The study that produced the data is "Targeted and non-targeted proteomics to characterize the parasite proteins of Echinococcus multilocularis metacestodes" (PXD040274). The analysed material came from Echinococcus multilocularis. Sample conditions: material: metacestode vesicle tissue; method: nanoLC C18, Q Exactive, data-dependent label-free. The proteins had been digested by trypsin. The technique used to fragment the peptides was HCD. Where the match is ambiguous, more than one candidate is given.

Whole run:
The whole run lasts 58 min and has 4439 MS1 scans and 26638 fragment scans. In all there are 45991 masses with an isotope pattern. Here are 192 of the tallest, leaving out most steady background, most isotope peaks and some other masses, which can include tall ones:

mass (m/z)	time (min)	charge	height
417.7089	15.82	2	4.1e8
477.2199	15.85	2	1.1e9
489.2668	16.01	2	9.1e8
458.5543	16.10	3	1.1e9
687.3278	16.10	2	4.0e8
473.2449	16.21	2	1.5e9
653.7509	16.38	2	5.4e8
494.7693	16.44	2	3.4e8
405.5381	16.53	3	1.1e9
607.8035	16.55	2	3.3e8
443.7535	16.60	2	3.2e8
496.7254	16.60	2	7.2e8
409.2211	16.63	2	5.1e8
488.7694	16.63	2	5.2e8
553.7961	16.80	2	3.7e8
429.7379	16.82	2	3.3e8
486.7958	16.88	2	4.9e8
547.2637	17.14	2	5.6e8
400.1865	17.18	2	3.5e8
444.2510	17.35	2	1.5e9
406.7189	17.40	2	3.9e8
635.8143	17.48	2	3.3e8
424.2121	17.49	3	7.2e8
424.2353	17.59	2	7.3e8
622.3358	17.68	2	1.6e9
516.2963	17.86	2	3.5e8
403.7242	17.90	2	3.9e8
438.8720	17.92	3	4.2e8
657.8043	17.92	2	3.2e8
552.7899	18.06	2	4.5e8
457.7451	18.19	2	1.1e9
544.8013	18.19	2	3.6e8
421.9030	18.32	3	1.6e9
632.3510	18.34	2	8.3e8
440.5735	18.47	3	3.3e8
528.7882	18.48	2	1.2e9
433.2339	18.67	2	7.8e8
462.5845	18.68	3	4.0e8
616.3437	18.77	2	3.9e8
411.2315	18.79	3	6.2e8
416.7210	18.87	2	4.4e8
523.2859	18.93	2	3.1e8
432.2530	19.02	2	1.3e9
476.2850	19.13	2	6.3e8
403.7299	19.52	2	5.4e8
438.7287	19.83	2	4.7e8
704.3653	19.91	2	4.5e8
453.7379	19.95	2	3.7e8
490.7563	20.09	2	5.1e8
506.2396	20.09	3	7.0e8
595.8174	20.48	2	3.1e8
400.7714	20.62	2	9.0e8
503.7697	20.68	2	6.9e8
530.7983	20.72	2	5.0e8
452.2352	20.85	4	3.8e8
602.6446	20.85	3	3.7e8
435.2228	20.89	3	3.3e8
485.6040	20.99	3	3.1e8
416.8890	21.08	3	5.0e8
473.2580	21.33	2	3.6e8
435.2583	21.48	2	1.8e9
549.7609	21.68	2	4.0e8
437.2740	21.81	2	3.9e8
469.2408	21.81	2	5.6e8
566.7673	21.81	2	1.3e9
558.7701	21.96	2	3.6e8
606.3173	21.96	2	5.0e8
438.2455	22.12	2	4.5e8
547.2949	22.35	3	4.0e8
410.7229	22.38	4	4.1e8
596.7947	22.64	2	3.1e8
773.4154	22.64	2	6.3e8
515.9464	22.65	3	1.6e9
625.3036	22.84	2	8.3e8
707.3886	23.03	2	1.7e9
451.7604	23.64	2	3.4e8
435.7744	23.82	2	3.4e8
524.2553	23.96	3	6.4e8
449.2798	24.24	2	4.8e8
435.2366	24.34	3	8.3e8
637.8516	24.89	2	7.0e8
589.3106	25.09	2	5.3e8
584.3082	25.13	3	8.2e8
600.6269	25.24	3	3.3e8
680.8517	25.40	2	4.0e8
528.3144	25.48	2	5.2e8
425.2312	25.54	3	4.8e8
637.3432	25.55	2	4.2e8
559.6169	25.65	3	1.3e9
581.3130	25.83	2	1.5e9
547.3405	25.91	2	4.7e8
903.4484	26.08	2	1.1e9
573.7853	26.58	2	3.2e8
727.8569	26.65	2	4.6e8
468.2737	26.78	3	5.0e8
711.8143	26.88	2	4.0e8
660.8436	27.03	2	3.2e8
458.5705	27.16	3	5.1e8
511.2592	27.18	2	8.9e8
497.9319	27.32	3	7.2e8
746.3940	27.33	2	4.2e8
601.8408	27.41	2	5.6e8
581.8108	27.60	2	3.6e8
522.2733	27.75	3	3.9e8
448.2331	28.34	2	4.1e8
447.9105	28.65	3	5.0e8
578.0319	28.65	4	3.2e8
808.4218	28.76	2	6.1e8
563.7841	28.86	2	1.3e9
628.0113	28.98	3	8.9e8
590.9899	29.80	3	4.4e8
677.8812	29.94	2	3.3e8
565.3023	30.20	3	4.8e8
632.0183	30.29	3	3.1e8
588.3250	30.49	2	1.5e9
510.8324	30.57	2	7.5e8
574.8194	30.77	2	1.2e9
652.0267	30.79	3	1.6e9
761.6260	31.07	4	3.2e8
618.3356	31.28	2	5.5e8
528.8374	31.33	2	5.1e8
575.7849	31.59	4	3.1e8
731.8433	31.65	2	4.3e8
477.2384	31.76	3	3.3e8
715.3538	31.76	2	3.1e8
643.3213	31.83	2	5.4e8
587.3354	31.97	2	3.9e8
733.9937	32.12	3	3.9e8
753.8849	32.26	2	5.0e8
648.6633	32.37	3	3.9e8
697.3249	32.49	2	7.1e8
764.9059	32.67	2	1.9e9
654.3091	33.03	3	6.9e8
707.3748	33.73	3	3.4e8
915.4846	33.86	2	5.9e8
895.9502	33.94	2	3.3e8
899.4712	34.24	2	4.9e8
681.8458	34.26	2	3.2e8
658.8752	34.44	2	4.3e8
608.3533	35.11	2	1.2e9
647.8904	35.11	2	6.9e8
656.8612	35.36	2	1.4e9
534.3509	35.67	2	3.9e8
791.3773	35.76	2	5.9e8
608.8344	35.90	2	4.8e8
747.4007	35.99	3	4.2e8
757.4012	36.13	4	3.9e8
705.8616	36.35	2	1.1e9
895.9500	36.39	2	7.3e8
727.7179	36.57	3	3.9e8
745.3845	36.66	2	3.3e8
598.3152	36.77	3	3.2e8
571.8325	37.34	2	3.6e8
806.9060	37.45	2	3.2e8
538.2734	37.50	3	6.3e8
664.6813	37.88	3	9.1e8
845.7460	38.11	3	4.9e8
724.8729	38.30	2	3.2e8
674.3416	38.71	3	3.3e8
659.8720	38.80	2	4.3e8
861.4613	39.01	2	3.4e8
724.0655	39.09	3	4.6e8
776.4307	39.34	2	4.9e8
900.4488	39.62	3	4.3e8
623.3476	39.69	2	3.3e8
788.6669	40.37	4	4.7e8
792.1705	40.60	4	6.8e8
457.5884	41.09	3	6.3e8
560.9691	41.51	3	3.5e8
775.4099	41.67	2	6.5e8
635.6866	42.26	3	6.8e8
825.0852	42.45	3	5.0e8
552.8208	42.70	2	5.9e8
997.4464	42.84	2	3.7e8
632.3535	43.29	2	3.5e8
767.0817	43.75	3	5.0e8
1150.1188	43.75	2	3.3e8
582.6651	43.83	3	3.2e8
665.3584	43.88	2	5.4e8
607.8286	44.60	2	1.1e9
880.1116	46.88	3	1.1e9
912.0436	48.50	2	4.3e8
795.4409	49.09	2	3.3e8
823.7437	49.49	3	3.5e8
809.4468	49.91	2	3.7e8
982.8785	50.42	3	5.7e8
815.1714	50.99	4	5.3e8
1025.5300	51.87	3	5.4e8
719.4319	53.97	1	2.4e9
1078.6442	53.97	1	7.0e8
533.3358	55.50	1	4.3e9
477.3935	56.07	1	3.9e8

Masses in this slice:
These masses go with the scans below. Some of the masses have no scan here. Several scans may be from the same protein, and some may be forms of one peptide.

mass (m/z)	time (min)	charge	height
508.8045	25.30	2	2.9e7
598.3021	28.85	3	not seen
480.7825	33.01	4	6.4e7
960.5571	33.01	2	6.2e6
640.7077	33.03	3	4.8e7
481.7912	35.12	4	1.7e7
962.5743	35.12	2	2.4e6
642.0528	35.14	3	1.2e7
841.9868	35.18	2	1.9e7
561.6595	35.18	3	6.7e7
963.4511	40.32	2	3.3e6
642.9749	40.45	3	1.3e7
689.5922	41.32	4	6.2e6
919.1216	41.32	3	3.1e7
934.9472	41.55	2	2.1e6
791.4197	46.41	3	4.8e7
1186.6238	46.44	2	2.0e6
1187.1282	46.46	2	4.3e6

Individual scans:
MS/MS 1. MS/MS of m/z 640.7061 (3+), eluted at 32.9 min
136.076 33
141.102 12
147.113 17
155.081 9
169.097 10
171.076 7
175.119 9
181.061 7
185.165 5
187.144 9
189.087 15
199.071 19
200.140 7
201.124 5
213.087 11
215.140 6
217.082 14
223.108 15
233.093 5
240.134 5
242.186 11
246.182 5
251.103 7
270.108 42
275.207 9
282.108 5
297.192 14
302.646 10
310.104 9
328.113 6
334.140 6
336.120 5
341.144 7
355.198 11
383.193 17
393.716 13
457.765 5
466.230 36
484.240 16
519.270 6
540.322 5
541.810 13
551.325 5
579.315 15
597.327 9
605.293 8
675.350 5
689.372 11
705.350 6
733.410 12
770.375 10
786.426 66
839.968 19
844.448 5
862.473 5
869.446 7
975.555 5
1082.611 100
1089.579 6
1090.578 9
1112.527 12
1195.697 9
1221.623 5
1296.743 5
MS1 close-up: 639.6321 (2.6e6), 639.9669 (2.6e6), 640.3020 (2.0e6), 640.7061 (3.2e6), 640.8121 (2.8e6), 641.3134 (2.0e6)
Assigned peaks: y1 at 175.119, b2 at 242.186, PGD internal at 270.108, PAK internal at 297.192, PGDL internal at 383.193, y7++ at 393.716, y8++ at 457.765, PGDLT internal at 484.240, y4 at 519.270, y10++ at 541.810, PGDLTI internal at 597.327, y6 at 689.372, y7 at 786.426, y16++ at 839.968, y10 at 1082.611, y11 at 1195.697, y12 at 1296.743
Peptide matches:
* LKPGDLTIPAKPGLGTWR 99%

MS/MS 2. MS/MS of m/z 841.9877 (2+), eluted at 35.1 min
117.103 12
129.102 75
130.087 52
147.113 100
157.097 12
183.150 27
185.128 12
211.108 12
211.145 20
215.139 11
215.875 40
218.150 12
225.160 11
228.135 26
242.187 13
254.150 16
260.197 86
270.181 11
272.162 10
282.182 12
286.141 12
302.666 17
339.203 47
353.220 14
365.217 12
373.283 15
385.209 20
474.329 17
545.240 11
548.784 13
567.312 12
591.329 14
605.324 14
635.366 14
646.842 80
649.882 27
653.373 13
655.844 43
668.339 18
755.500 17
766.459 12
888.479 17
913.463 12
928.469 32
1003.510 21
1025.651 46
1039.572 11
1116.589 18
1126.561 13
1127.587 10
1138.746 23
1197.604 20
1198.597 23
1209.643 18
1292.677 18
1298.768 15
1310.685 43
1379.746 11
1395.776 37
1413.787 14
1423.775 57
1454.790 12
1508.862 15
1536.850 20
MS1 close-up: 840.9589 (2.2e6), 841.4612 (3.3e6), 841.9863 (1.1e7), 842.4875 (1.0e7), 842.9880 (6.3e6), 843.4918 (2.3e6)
Assigned peaks: a2 at 129.102, y1-NH3 at 130.087, y1 at 147.113, b2 at 157.097, AL internal at 185.128, LT internal at 215.139, LGG internal at 228.135, a3 at 242.187, y2 at 260.197, b3 at 270.181, PAL internal at 282.182, GLD internal at 286.141, y3 at 373.283, b4 at 385.209, y4 at 474.329, b5 at 545.240, b11++ at 548.784, b12++ at 605.324, b13-H2O++ at 646.842, y12++ at 649.882, b13++ at 655.844, y7 at 755.500, b9 at 928.469, y10 at 1025.651, b12 at 1209.643, b13-H2O at 1292.677, y12 at 1298.768, b13 at 1310.685, y13-H2O at 1395.776, y13 at 1413.787, b14 at 1423.775, y14-H2O at 1508.862, b15 at 1536.850
Peptide matches:
* VGLDC(cam)LGGRPALTIIK 99%

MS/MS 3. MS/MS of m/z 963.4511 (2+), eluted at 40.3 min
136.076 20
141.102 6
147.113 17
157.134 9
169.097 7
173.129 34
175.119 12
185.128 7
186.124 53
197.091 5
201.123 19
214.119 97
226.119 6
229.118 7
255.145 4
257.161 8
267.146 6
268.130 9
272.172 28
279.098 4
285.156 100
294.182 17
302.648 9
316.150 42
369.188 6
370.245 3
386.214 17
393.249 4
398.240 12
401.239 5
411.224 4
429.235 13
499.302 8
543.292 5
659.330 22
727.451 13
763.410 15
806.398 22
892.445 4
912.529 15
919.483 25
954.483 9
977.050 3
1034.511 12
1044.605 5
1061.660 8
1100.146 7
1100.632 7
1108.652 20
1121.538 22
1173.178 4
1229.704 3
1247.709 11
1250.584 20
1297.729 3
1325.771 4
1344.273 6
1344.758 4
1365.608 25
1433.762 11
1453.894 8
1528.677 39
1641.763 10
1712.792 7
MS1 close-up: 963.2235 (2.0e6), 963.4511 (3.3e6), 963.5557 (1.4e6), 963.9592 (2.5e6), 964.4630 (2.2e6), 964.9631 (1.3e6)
Assigned peaks: Imm-Y at 136.076, AI-CO internal at 157.134, y1 at 175.119, AI internal at 185.128, a2 at 186.124, b2-NH3 at 197.091, DL-CO internal at 201.123, b2 at 214.119, DL internal at 229.118, y2-NH3 at 255.145, a3 at 257.161, b3-H2O at 267.146, b3-NH3 at 268.130, y2 at 272.172, YD internal at 279.098, b3 at 285.156, SDL internal at 316.150, y3-NH3 at 369.188, a4 at 370.245, y3 at 386.214, b4 at 398.240, y4 at 499.302, b5-H2O at 543.292, y5 at 659.330, y6 at 806.398, y7 at 919.483, y8 at 1034.511, y9 at 1121.538, y10 at 1250.584, y11 at 1365.608, y12 at 1528.677, y13 at 1641.763, y14 at 1712.792
Peptide matches:
* NVAIYDESDLFC(cam)LNPR 90%

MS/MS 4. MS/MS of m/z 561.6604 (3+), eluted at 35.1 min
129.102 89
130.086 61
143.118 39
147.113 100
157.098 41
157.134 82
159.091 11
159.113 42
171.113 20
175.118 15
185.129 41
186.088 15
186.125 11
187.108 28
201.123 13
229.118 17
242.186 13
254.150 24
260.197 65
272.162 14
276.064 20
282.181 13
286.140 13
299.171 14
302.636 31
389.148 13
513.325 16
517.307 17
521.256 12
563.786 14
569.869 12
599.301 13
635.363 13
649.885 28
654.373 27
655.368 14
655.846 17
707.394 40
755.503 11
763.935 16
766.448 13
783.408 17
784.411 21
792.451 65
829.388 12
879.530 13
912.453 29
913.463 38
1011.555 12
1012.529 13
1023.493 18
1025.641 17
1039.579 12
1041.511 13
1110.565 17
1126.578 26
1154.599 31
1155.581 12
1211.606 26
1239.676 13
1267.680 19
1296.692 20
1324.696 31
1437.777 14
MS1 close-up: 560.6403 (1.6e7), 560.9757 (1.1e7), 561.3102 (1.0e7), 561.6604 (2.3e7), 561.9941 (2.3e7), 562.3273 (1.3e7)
The same neutral mass as scan 2, at another charge and at about the same time. The peaks in common include scan 2's b2, b13++, y1, y2, y7, y10 and y12++.
Assigned peaks: a2 at 129.102, y1-NH3 at 130.086, y1 at 147.113, b2 at 157.098, a3 at 242.186, y2 at 260.197, PAL internal at 282.181, GLD internal at 286.140, LDC(cam) internal at 389.148, y10++ at 513.325, y11++ at 569.869, y12++ at 649.885, b13++ at 655.846, y13++ at 707.394, y7 at 755.503, y14++ at 763.935, y15++ at 792.451, y10 at 1025.641
Peptide matches:
* VGLDC(cam)LGGRPALTIIK 99%
Another precursor seems to contribute: ALSVLANVEEHTGLAR/3 at m/z 560.64, with y1 at 175.118, b2 at 185.129, b3 at 272.162, y5 at 517.307, y6 at 654.373, y7 at 783.408, y8 at 912.453

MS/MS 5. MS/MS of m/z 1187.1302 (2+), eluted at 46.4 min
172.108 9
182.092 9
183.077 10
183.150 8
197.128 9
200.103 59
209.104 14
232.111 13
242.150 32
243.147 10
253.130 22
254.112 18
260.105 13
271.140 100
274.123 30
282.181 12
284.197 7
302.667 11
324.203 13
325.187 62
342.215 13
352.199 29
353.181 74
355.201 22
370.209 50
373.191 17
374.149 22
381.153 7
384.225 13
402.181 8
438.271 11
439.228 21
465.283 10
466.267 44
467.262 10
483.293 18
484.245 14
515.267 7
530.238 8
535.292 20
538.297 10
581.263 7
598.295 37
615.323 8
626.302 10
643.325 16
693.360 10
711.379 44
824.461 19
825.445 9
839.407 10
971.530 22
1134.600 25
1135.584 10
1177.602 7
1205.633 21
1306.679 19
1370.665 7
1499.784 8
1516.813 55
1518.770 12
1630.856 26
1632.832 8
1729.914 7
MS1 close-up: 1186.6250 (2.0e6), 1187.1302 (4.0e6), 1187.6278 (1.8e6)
Assigned peaks: a2 at 172.108, b2-H2O at 182.092, b2-NH3 at 183.077, b2 at 200.103, HA internal at 209.104, C(cam)V-CO internal at 232.111, AAV internal at 242.150, a3 at 243.147, b3-H2O at 253.130, b3-NH3 at 254.112, C(cam)V internal at 260.105, b3 at 271.140, LC(cam) internal at 274.123, AVL internal at 284.197, NPL internal at 325.187, a4 at 342.215, b4-H2O at 352.199, b4-NH3 at 353.181, b4 at 370.209, VLC(cam) internal at 373.191, C(cam)VN internal at 374.149, NEH internal at 381.153, b5-H2O at 465.283, b5-NH3 at 466.267, b5 at 483.293, y5-NH3 at 581.263, y5 at 598.295, b6-NH3 at 626.302, b6 at 643.325, PLTAYF internal at 693.360, y6 at 711.379, y7 at 824.461, b8-NH3 at 839.407, y8 at 971.530, y9 at 1134.600, y10 at 1205.633, y11 at 1306.679, y13-NH3 at 1499.784, y13 at 1516.813, y14 at 1630.856, y15 at 1729.914
Peptide matches:
* QAAVLC(cam)VNPLTAYFILNEHAK as its M+1 isotope 99%

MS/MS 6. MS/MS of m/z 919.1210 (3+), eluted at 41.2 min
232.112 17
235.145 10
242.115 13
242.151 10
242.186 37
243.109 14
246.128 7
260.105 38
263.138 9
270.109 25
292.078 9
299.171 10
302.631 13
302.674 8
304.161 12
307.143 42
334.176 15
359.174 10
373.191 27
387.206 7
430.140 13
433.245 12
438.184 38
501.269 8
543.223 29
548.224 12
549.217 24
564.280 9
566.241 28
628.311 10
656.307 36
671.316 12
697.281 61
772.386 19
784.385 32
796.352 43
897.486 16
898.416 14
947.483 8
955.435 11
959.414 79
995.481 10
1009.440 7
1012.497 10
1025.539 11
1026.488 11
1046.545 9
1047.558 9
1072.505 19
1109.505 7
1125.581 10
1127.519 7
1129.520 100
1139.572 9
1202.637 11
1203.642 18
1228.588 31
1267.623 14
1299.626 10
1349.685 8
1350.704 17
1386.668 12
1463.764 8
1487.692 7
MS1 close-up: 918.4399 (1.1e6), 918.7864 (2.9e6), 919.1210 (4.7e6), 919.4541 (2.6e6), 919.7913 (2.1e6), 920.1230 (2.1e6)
Assigned peaks: MQ-CO internal at 232.112, YV-CO internal at 235.145, IQ internal at 242.151, b2 at 242.186, QN internal at 243.109, MQ internal at 260.105, YV internal at 263.138, PGD internal at 270.109, MC(cam) internal at 292.078, y2 at 307.143, GIY internal at 334.176, VMQ internal at 359.174, C(cam)LI internal at 387.206, PGDC(cam) internal at 430.140, VGIY internal at 433.245, y3 at 438.184, PGDC(cam)L internal at 543.223, y4-NH3 at 549.217, y4 at 566.241, PGDC(cam)LI internal at 656.307, b6 at 671.316, y5 at 697.281, y6 at 796.352, b8 at 897.486, y7 at 959.414, b9 at 1025.539, y8 at 1072.505, y9 at 1129.520, y10 at 1228.588, y11 at 1299.626, y12 at 1386.668, y13 at 1487.692
Peptide matches:
* LKPGDC(cam)LIQNGATSAVGIYVMQMC(cam)K as its M+1 isotope 98%

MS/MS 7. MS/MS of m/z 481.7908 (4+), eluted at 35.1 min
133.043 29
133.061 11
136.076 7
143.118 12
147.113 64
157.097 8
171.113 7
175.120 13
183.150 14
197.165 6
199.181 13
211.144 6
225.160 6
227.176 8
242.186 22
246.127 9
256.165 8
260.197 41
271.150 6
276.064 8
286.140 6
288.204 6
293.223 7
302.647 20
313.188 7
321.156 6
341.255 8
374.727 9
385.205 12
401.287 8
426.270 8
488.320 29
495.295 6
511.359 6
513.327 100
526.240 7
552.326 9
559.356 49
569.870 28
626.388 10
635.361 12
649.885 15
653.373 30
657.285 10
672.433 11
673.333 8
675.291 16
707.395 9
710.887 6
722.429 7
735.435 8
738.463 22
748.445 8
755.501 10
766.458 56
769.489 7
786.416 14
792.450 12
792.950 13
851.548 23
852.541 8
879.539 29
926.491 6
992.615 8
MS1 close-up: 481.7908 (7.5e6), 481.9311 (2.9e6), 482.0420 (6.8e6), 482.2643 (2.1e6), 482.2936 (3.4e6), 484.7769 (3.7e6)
Against scan 2, this peptide measures about 241.17 Da heavier. The peaks in common include scan 2's y1, y2, y7 and y12++. Shifted by that mass: scan 2's b3 to 511.359 (b5 here), b4 to 626.388 (b6 here), b5 to 786.416 (b7 here).
Assigned peaks: Imm-C(cam) at 133.043, y1 at 147.113, b2-NH3 at 225.160, b2 at 242.186, y2 at 260.197, GGR internal at 271.150, GLD internal at 286.140, b3 at 341.255, VGLD internal at 385.205, b5 at 511.359, y10++ at 513.327, y11++ at 569.870, b6 at 626.388, y12++ at 649.885, y13++ at 707.395, y7 at 755.501, b7 at 786.416, y15++ at 792.450, y15++ isotope at 792.950
Peptide matches:
* IKVGLDC(cam)LGGRPALTIIK 99%

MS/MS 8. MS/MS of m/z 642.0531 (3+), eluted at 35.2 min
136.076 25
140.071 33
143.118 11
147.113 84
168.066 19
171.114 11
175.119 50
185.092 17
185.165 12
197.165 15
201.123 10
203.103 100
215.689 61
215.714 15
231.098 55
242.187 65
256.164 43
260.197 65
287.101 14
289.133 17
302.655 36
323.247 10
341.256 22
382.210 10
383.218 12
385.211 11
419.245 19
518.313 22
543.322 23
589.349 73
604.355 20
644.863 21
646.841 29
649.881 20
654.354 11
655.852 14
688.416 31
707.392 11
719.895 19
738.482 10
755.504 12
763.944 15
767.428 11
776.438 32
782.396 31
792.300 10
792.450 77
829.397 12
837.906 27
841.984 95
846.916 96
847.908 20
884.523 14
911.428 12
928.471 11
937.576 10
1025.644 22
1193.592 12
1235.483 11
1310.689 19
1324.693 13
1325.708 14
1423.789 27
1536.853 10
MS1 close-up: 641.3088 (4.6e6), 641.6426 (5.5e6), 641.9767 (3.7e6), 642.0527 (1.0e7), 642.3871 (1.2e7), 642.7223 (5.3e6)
Same neutral mass as scan 7, at another charge and at about the same time. The peaks in common include scan 7's b2, b3, y1, y2, y7, y12++, y13++ and y15++.
Assigned peaks: y1 at 147.113, b2 at 242.187, y2 at 260.197, b3-H2O at 323.247, b3 at 341.256, VGLD internal at 385.211, y17+++ at 604.355, y12++ at 649.881, y13++ at 707.392, y7-NH3 at 738.482, y7 at 755.504, y14++ at 763.944, b15-H2O++ at 767.428, b15++ at 776.438, y15++ at 792.450, y16++ at 841.984, y10 at 1025.644
Peptide matches:
* IKVGLDC(cam)LGGRPALTIIK 99%
Another precursor seems to contribute: TEEC(cam)DRLSNEVAVLMR/3 at m/z 641.31, with y1 at 175.119, b2 at 231.098, y3 at 419.245, y4 at 518.313, y5 at 589.349, y6 at 688.416

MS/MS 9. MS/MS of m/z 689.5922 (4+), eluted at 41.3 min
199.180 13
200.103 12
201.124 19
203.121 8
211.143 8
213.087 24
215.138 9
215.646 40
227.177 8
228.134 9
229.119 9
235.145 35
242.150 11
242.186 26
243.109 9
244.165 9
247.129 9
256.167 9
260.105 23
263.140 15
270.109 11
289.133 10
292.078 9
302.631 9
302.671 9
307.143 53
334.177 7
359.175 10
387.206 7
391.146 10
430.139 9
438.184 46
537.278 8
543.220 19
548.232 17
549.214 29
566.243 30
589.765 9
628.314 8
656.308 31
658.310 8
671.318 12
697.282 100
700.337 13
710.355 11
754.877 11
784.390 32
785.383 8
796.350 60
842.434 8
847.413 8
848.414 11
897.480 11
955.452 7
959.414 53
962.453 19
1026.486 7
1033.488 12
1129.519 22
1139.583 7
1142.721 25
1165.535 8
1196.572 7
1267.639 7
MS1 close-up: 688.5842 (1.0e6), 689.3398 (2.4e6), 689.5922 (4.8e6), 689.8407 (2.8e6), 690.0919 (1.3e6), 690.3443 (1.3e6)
Assigned peaks: LI-CO internal at 199.180, LI internal at 227.177, AVG internal at 228.134, YV-CO internal at 235.145, IQ internal at 242.150, b2 at 242.186, QN internal at 243.109, MQ internal at 260.105, YV internal at 263.140, PGD internal at 270.109, y2-H2O at 289.133, MC(cam) internal at 292.078, y2 at 307.143, GIY internal at 334.177, VMQ internal at 359.175, C(cam)LI internal at 387.206, MQM internal at 391.146, PGDC(cam) internal at 430.139, y3 at 438.184, PGDC(cam)L internal at 543.220, y4-H2O at 548.232, y4-NH3 at 549.214, y4 at 566.243, PGDC(cam)LI internal at 656.308, b6 at 671.318, y5 at 697.282, b15-H2O++ at 754.877, y6 at 796.350, b8 at 897.480, y7 at 959.414, y9 at 1129.519, b10 at 1139.583, b12 at 1267.639
Peptide matches:
* LKPGDC(cam)LIQNGATSAVGIYVMQMC(cam)K as its M+1 isotope 98%

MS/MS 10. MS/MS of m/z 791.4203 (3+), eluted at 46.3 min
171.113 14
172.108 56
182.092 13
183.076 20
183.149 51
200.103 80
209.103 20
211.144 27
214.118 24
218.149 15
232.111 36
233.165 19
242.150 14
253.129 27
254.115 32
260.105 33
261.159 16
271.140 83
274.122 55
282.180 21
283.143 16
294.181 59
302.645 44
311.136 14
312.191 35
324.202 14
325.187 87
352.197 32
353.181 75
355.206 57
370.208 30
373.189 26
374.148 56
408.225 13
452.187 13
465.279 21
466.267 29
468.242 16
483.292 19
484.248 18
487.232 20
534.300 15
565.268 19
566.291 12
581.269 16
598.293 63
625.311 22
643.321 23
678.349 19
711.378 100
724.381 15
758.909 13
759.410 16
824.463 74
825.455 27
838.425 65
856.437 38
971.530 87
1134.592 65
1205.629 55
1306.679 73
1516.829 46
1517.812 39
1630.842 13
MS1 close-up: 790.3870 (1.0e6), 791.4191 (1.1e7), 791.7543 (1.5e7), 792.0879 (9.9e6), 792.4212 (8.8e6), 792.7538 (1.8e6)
Assigned peaks: AV internal at 171.113, a2 at 172.108, b2-H2O at 182.092, b2-NH3 at 183.076, PL-CO internal at 183.149, b2 at 200.103, HA internal at 209.103, PL internal at 211.144, VN internal at 214.118, y2 at 218.149, C(cam)V-CO internal at 232.111, FI-CO internal at 233.165, AAV internal at 242.150, b3-H2O at 253.129, b3-NH3 at 254.115, C(cam)V internal at 260.105, FI internal at 261.159, b3 at 271.140, LC(cam) internal at 274.122, YF-CO internal at 283.143, PLT-H2O internal at 294.181, YF internal at 311.136, PLT internal at 312.191, NPL internal at 325.187, b4-H2O at 352.197, b4-NH3 at 353.181, y3 at 355.206, b4 at 370.208, VLC(cam) internal at 373.189, C(cam)VN internal at 374.148, NEHA internal at 452.187, b5-H2O at 465.279, b5-NH3 at 466.267, b5 at 483.292, y4 at 484.248, LC(cam)VN internal at 487.232, y5-NH3 at 581.269, y5 at 598.293, b6-H2O at 625.311, b6 at 643.321, y6 at 711.378, b7-H2O at 724.381, y13++ at 758.909, y13++ isotope at 759.410, y7 at 824.463, b8-H2O at 838.425, b8 at 856.437, y8 at 971.530, y9 at 1134.592, y10 at 1205.629, y11 at 1306.679, y13 at 1516.829, y14 at 1630.842
Peptide matches:
* QAAVLC(cam)VNPLTAYFILNEHAK 99%

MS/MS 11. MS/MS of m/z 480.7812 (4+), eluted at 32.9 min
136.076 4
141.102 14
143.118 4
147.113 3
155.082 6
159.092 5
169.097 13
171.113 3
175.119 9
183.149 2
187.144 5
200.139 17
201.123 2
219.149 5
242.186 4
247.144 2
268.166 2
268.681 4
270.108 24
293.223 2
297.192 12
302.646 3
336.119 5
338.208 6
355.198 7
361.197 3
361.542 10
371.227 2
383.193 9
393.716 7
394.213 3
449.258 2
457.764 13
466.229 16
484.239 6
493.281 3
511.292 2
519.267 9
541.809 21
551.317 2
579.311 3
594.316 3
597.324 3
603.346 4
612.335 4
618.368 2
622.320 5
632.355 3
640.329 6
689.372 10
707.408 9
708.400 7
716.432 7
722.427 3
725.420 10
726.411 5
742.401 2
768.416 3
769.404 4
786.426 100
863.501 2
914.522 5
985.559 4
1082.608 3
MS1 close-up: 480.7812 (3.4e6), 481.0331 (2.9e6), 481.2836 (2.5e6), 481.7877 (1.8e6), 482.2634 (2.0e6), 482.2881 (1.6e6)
Same neutral mass as scan 1, at another charge and at about the same time. Shared peaks include that scan's y1, y4, y6, y7, y7++, y8++, y10 and y10++.
Assigned peaks: PA-CO internal at 141.102, GL-CO internal at 143.118, PG internal at 155.082, Imm-W at 159.092, PA internal at 169.097, GL internal at 171.113, y1 at 175.119, AK internal at 200.139, b2 at 242.186, b5-H2O++ at 247.144, PGL internal at 268.166, PGD internal at 270.108, PAK internal at 297.192, y2 at 361.197, y10+++ at 361.542, PGDL internal at 383.193, y7++ at 393.716, y8++ at 457.764, PGDLT internal at 484.239, y9++ at 493.281, b5 at 511.292, y4 at 519.267, y10++ at 541.809, PGDLTI internal at 597.324, y5 at 632.355, y6 at 689.372, b7-H2O at 707.408, b7 at 725.420, y7-H2O at 768.416, y7-NH3 at 769.404, y7 at 786.426, y8 at 914.522, y9 at 985.559, y10 at 1082.608
Peptide matches:
* LKPGDLTIPAKPGLGTWR 98%

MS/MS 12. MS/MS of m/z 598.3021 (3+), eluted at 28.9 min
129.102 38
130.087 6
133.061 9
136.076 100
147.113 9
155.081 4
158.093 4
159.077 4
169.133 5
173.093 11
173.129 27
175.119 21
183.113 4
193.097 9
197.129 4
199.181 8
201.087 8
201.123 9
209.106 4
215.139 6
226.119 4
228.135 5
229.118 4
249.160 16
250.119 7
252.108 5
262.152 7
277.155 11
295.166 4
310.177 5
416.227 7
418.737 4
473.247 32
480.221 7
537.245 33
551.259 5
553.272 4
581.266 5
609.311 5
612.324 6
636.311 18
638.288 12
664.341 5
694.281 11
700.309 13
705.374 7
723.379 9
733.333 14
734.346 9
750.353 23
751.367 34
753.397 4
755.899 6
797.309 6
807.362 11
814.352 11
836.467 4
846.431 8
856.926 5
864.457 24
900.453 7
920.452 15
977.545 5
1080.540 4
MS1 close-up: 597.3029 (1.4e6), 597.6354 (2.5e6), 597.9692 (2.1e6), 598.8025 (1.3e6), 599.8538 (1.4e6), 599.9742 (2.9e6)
Assigned peaks: Imm-Y at 136.076, y1-NH3 at 158.093, a2 at 173.129, y1 at 175.119, b2-H2O at 183.113, b2 at 201.123, IN internal at 228.135, LD internal at 229.118, y4-CH4SO at 416.227, y5-CH4SO at 473.247, y4 at 480.221, y5 at 537.245, a5 at 553.272, b5 at 581.266, y6-CH4SO at 636.311, b6 at 638.288, y6 at 700.309, a7 at 723.379, b7-NH3 at 734.346, y7-CH4SO at 750.353, b7 at 751.367, y7 at 814.352, a8 at 836.467, b8 at 864.457, b9 at 977.545
Peptide matches:
* SLDQHGLLINYGGM(ox)TR as its M+2 isotope 99%

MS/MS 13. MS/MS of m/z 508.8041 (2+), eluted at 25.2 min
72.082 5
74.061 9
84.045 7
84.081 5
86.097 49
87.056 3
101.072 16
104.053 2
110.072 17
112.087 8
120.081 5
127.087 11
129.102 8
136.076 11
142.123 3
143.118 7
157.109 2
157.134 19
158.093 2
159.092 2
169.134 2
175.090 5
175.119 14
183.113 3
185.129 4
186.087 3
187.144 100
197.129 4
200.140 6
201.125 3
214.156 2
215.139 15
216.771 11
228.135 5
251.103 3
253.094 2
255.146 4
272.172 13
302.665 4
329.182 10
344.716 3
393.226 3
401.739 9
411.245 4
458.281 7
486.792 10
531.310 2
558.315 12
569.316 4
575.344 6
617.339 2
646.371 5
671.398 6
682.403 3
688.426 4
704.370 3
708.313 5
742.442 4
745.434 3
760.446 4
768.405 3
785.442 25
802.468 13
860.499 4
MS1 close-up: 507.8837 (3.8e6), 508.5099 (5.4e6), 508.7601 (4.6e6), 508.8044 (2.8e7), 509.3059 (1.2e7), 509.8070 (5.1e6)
Assigned peaks: a1 at 74.061, Imm-L/I at 86.097, Imm-N at 87.056, Imm-R-NH3 at 112.087, Imm-F at 120.081, y1-H2O at 157.109, y1-NH3 at 158.093, y1 at 175.119, a2 at 187.144, b2-H2O at 197.129, IN-CO internal at 200.140, b2 at 215.139, IN internal at 228.135, y2-NH3 at 255.146, y2 at 272.172, b3 at 329.182, y5++ at 344.716, y6-NH3++ at 393.226, y6++ at 401.739, y3-NH3 at 411.245, y7++ at 458.281, y4-NH3 at 558.315, y4 at 575.344, y5-NH3 at 671.398, y5 at 688.426, b6 at 745.434, y6-NH3 at 785.442, y6 at 802.468
Peptide matches:
* TINLFRPR 99%

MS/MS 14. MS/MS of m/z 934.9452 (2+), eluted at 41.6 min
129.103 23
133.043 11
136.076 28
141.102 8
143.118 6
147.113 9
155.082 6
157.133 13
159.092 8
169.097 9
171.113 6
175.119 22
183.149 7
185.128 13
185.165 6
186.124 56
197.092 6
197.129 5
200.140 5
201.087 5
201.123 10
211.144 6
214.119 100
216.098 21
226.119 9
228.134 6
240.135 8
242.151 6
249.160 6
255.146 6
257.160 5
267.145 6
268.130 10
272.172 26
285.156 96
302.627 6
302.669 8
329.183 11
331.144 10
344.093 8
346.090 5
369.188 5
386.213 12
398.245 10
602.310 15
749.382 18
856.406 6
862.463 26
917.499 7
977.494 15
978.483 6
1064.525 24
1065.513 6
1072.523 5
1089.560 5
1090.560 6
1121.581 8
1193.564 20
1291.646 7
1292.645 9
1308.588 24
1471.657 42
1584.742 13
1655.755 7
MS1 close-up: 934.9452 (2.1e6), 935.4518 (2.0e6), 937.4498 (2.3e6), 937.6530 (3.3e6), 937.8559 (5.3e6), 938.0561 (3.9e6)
Compared with scan 3, the neutral mass is about 57.01 Da lighter. The peaks in common include that scan's b2, b3, b4, y1, y2 and y3. Moved by the same mass: scan 3's y5 to 602.310, y6 to 749.382, y7 to 862.463, y8 to 977.494, y9 to 1064.525.
Assigned peaks: Imm-Y at 136.076, VA-CO internal at 143.118, AI-CO internal at 157.133, VA internal at 171.113, y1 at 175.119, AI internal at 185.128, a2 at 186.124, b2-NH3 at 197.092, LN-CO internal at 200.140, b2 at 214.119, LN internal at 228.134, y2-NH3 at 255.146, a3 at 257.160, b3-H2O at 267.145, b3-NH3 at 268.130, y2 at 272.172, b3 at 285.156, CLN internal at 331.144, y3-NH3 at 369.188, y3 at 386.213, b4 at 398.245, y5 at 602.310, y6 at 749.382, y7 at 862.463, y8 at 977.494, y9 at 1064.525, y10 at 1193.564, y11 at 1308.588, y12 at 1471.657, y13 at 1584.742, y14 at 1655.755
Peptide matches:
* NVAIYDESDLFCLNPR 99%

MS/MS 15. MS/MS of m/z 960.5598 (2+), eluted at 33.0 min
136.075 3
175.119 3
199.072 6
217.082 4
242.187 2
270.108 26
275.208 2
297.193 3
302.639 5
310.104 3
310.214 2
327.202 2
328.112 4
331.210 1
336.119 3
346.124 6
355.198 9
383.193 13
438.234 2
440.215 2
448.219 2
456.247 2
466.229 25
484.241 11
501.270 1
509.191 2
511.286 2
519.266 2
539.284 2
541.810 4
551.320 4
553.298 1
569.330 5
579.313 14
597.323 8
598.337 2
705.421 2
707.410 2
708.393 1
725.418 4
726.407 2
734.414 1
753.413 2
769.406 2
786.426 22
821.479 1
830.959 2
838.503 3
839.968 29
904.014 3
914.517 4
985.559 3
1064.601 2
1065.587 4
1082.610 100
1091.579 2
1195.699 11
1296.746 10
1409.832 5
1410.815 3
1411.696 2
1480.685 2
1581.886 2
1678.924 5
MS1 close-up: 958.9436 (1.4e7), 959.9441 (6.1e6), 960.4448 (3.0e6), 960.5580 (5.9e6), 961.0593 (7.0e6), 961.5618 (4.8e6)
Same neutral mass as scan 1, in a different charge state and at about the same time. Shared peaks include that scan's y1, y4, y7, y10, y10++, y11, y12 and y16++.
Assigned peaks: y1 at 175.119, b2 at 242.187, PGD internal at 270.108, PAK internal at 297.193, PGDL internal at 383.193, PGDLT internal at 484.241, b5 at 511.286, y4 at 519.266, y10++ at 541.810, PGDLTI internal at 597.323, y13++ at 705.421, b7-H2O at 707.410, b7-NH3 at 708.393, b7 at 725.418, y7-NH3 at 769.406, y7 at 786.426, b8-NH3 at 821.479, y16-H2O++ at 830.959, b8 at 838.503, y16++ at 839.968, y17++ at 904.014, y8 at 914.517, y9 at 985.559, y10-H2O at 1064.601, y10-NH3 at 1065.587, y10 at 1082.610, y11 at 1195.699, y12 at 1296.746, y13 at 1409.832, y15 at 1581.886, y16 at 1678.924
Peptide matches:
* LKPGDLTIPAKPGLGTWR 99%

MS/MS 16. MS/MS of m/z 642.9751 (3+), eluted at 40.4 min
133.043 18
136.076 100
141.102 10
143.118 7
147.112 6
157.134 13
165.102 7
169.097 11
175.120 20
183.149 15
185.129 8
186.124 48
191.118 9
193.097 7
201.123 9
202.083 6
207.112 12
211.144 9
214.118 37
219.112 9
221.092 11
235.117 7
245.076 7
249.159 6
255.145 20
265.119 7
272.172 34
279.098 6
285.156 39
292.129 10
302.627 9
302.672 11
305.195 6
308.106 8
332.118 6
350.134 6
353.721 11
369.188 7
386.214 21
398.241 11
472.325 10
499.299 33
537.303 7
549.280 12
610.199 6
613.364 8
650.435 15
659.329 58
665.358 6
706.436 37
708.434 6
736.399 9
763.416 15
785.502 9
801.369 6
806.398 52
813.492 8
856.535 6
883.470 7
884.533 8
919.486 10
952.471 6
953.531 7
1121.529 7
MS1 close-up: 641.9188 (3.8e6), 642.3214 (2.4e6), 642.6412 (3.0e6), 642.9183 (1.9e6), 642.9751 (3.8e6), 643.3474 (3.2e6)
Assigned peaks: Imm-C(cam) at 133.043, Imm-Y at 136.076, AI-CO internal at 157.134, y1 at 175.120, AI internal at 185.129, a2 at 186.124, b2 at 214.118, DE internal at 245.076, y2-NH3 at 255.145, y2 at 272.172, YD internal at 279.098, b3 at 285.156, FC(cam) internal at 308.106, y3-NH3 at 369.188, y3 at 386.214, b4 at 398.241, y4 at 499.299, y5 at 659.329, y6 at 806.398, y7 at 919.486, y9 at 1121.529
Peptide matches:
* NVAIYDESDLFC(cam)LNPR as its M+1 isotope 99%

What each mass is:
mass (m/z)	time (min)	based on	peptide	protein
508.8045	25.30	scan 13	TINLFRPR	Enoyl-[acyl-carrier-protein] reductase, mitochondrial (A0A068Y8Y4)
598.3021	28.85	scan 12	SLDQHGLLINYGGM(ox)TR as its M+2 isotope	Enoyl-[acyl-carrier-protein] reductase, mitochondrial (A0A068Y8Y4)
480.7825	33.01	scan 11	LKPGDLTIPAKPGLGTWR	Enoyl-[acyl-carrier-protein] reductase, mitochondrial (A0A068Y8Y4)
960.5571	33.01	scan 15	LKPGDLTIPAKPGLGTWR	Enoyl-[acyl-carrier-protein] reductase, mitochondrial (A0A068Y8Y4)
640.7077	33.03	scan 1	LKPGDLTIPAKPGLGTWR	Enoyl-[acyl-carrier-protein] reductase, mitochondrial (A0A068Y8Y4)
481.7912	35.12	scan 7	IKVGLDC(cam)LGGRPALTIIK	Enoyl-[acyl-carrier-protein] reductase, mitochondrial (A0A068Y8Y4)
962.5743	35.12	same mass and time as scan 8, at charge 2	IKVGLDC(cam)LGGRPALTIIK	Enoyl-[acyl-carrier-protein] reductase, mitochondrial (A0A068Y8Y4)
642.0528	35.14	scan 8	IKVGLDC(cam)LGGRPALTIIK	Enoyl-[acyl-carrier-protein] reductase, mitochondrial (A0A068Y8Y4)
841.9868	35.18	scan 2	VGLDC(cam)LGGRPALTIIK	Enoyl-[acyl-carrier-protein] reductase, mitochondrial (A0A068Y8Y4)
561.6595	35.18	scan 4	VGLDC(cam)LGGRPALTIIK	Enoyl-[acyl-carrier-protein] reductase, mitochondrial (A0A068Y8Y4)
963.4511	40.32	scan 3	NVAIYDESDLFC(cam)LNPR	Enoyl-[acyl-carrier-protein] reductase, mitochondrial (A0A068Y8Y4)
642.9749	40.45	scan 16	NVAIYDESDLFC(cam)LNPR as its M+1 isotope	Enoyl-[acyl-carrier-protein] reductase, mitochondrial (A0A068Y8Y4)
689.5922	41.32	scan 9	LKPGDC(cam)LIQNGATSAVGIYVMQMC(cam)K as its M+1 isotope	Enoyl-[acyl-carrier-protein] reductase, mitochondrial (A0A068Y8Y4)
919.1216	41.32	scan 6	LKPGDC(cam)LIQNGATSAVGIYVMQMC(cam)K as its M+1 isotope	Enoyl-[acyl-carrier-protein] reductase, mitochondrial (A0A068Y8Y4)
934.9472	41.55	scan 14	NVAIYDESDLFCLNPR	Enoyl-[acyl-carrier-protein] reductase, mitochondrial (A0A068Y8Y4)
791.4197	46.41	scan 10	QAAVLC(cam)VNPLTAYFILNEHAK	Enoyl-[acyl-carrier-protein] reductase, mitochondrial (A0A068Y8Y4)
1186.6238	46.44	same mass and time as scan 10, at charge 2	QAAVLC(cam)VNPLTAYFILNEHAK	Enoyl-[acyl-carrier-protein] reductase, mitochondrial (A0A068Y8Y4)
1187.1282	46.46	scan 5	QAAVLC(cam)VNPLTAYFILNEHAK as its M+1 isotope	Enoyl-[acyl-carrier-protein] reductase, mitochondrial (A0A068Y8Y4)

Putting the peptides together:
- Scans 1, 2, 3, 4, 5, 6, 7, 8, 9, 10, 11, 12, 13, 14, 15 and 16: 8 peptides of Enoyl-[acyl-carrier-protein] reductase, mitochondrial (EmuJ_000727100, A0A068Y8Y4). These scans cover residues 101-134, 139-184, 190-197 and 236-269 of its 362 residues.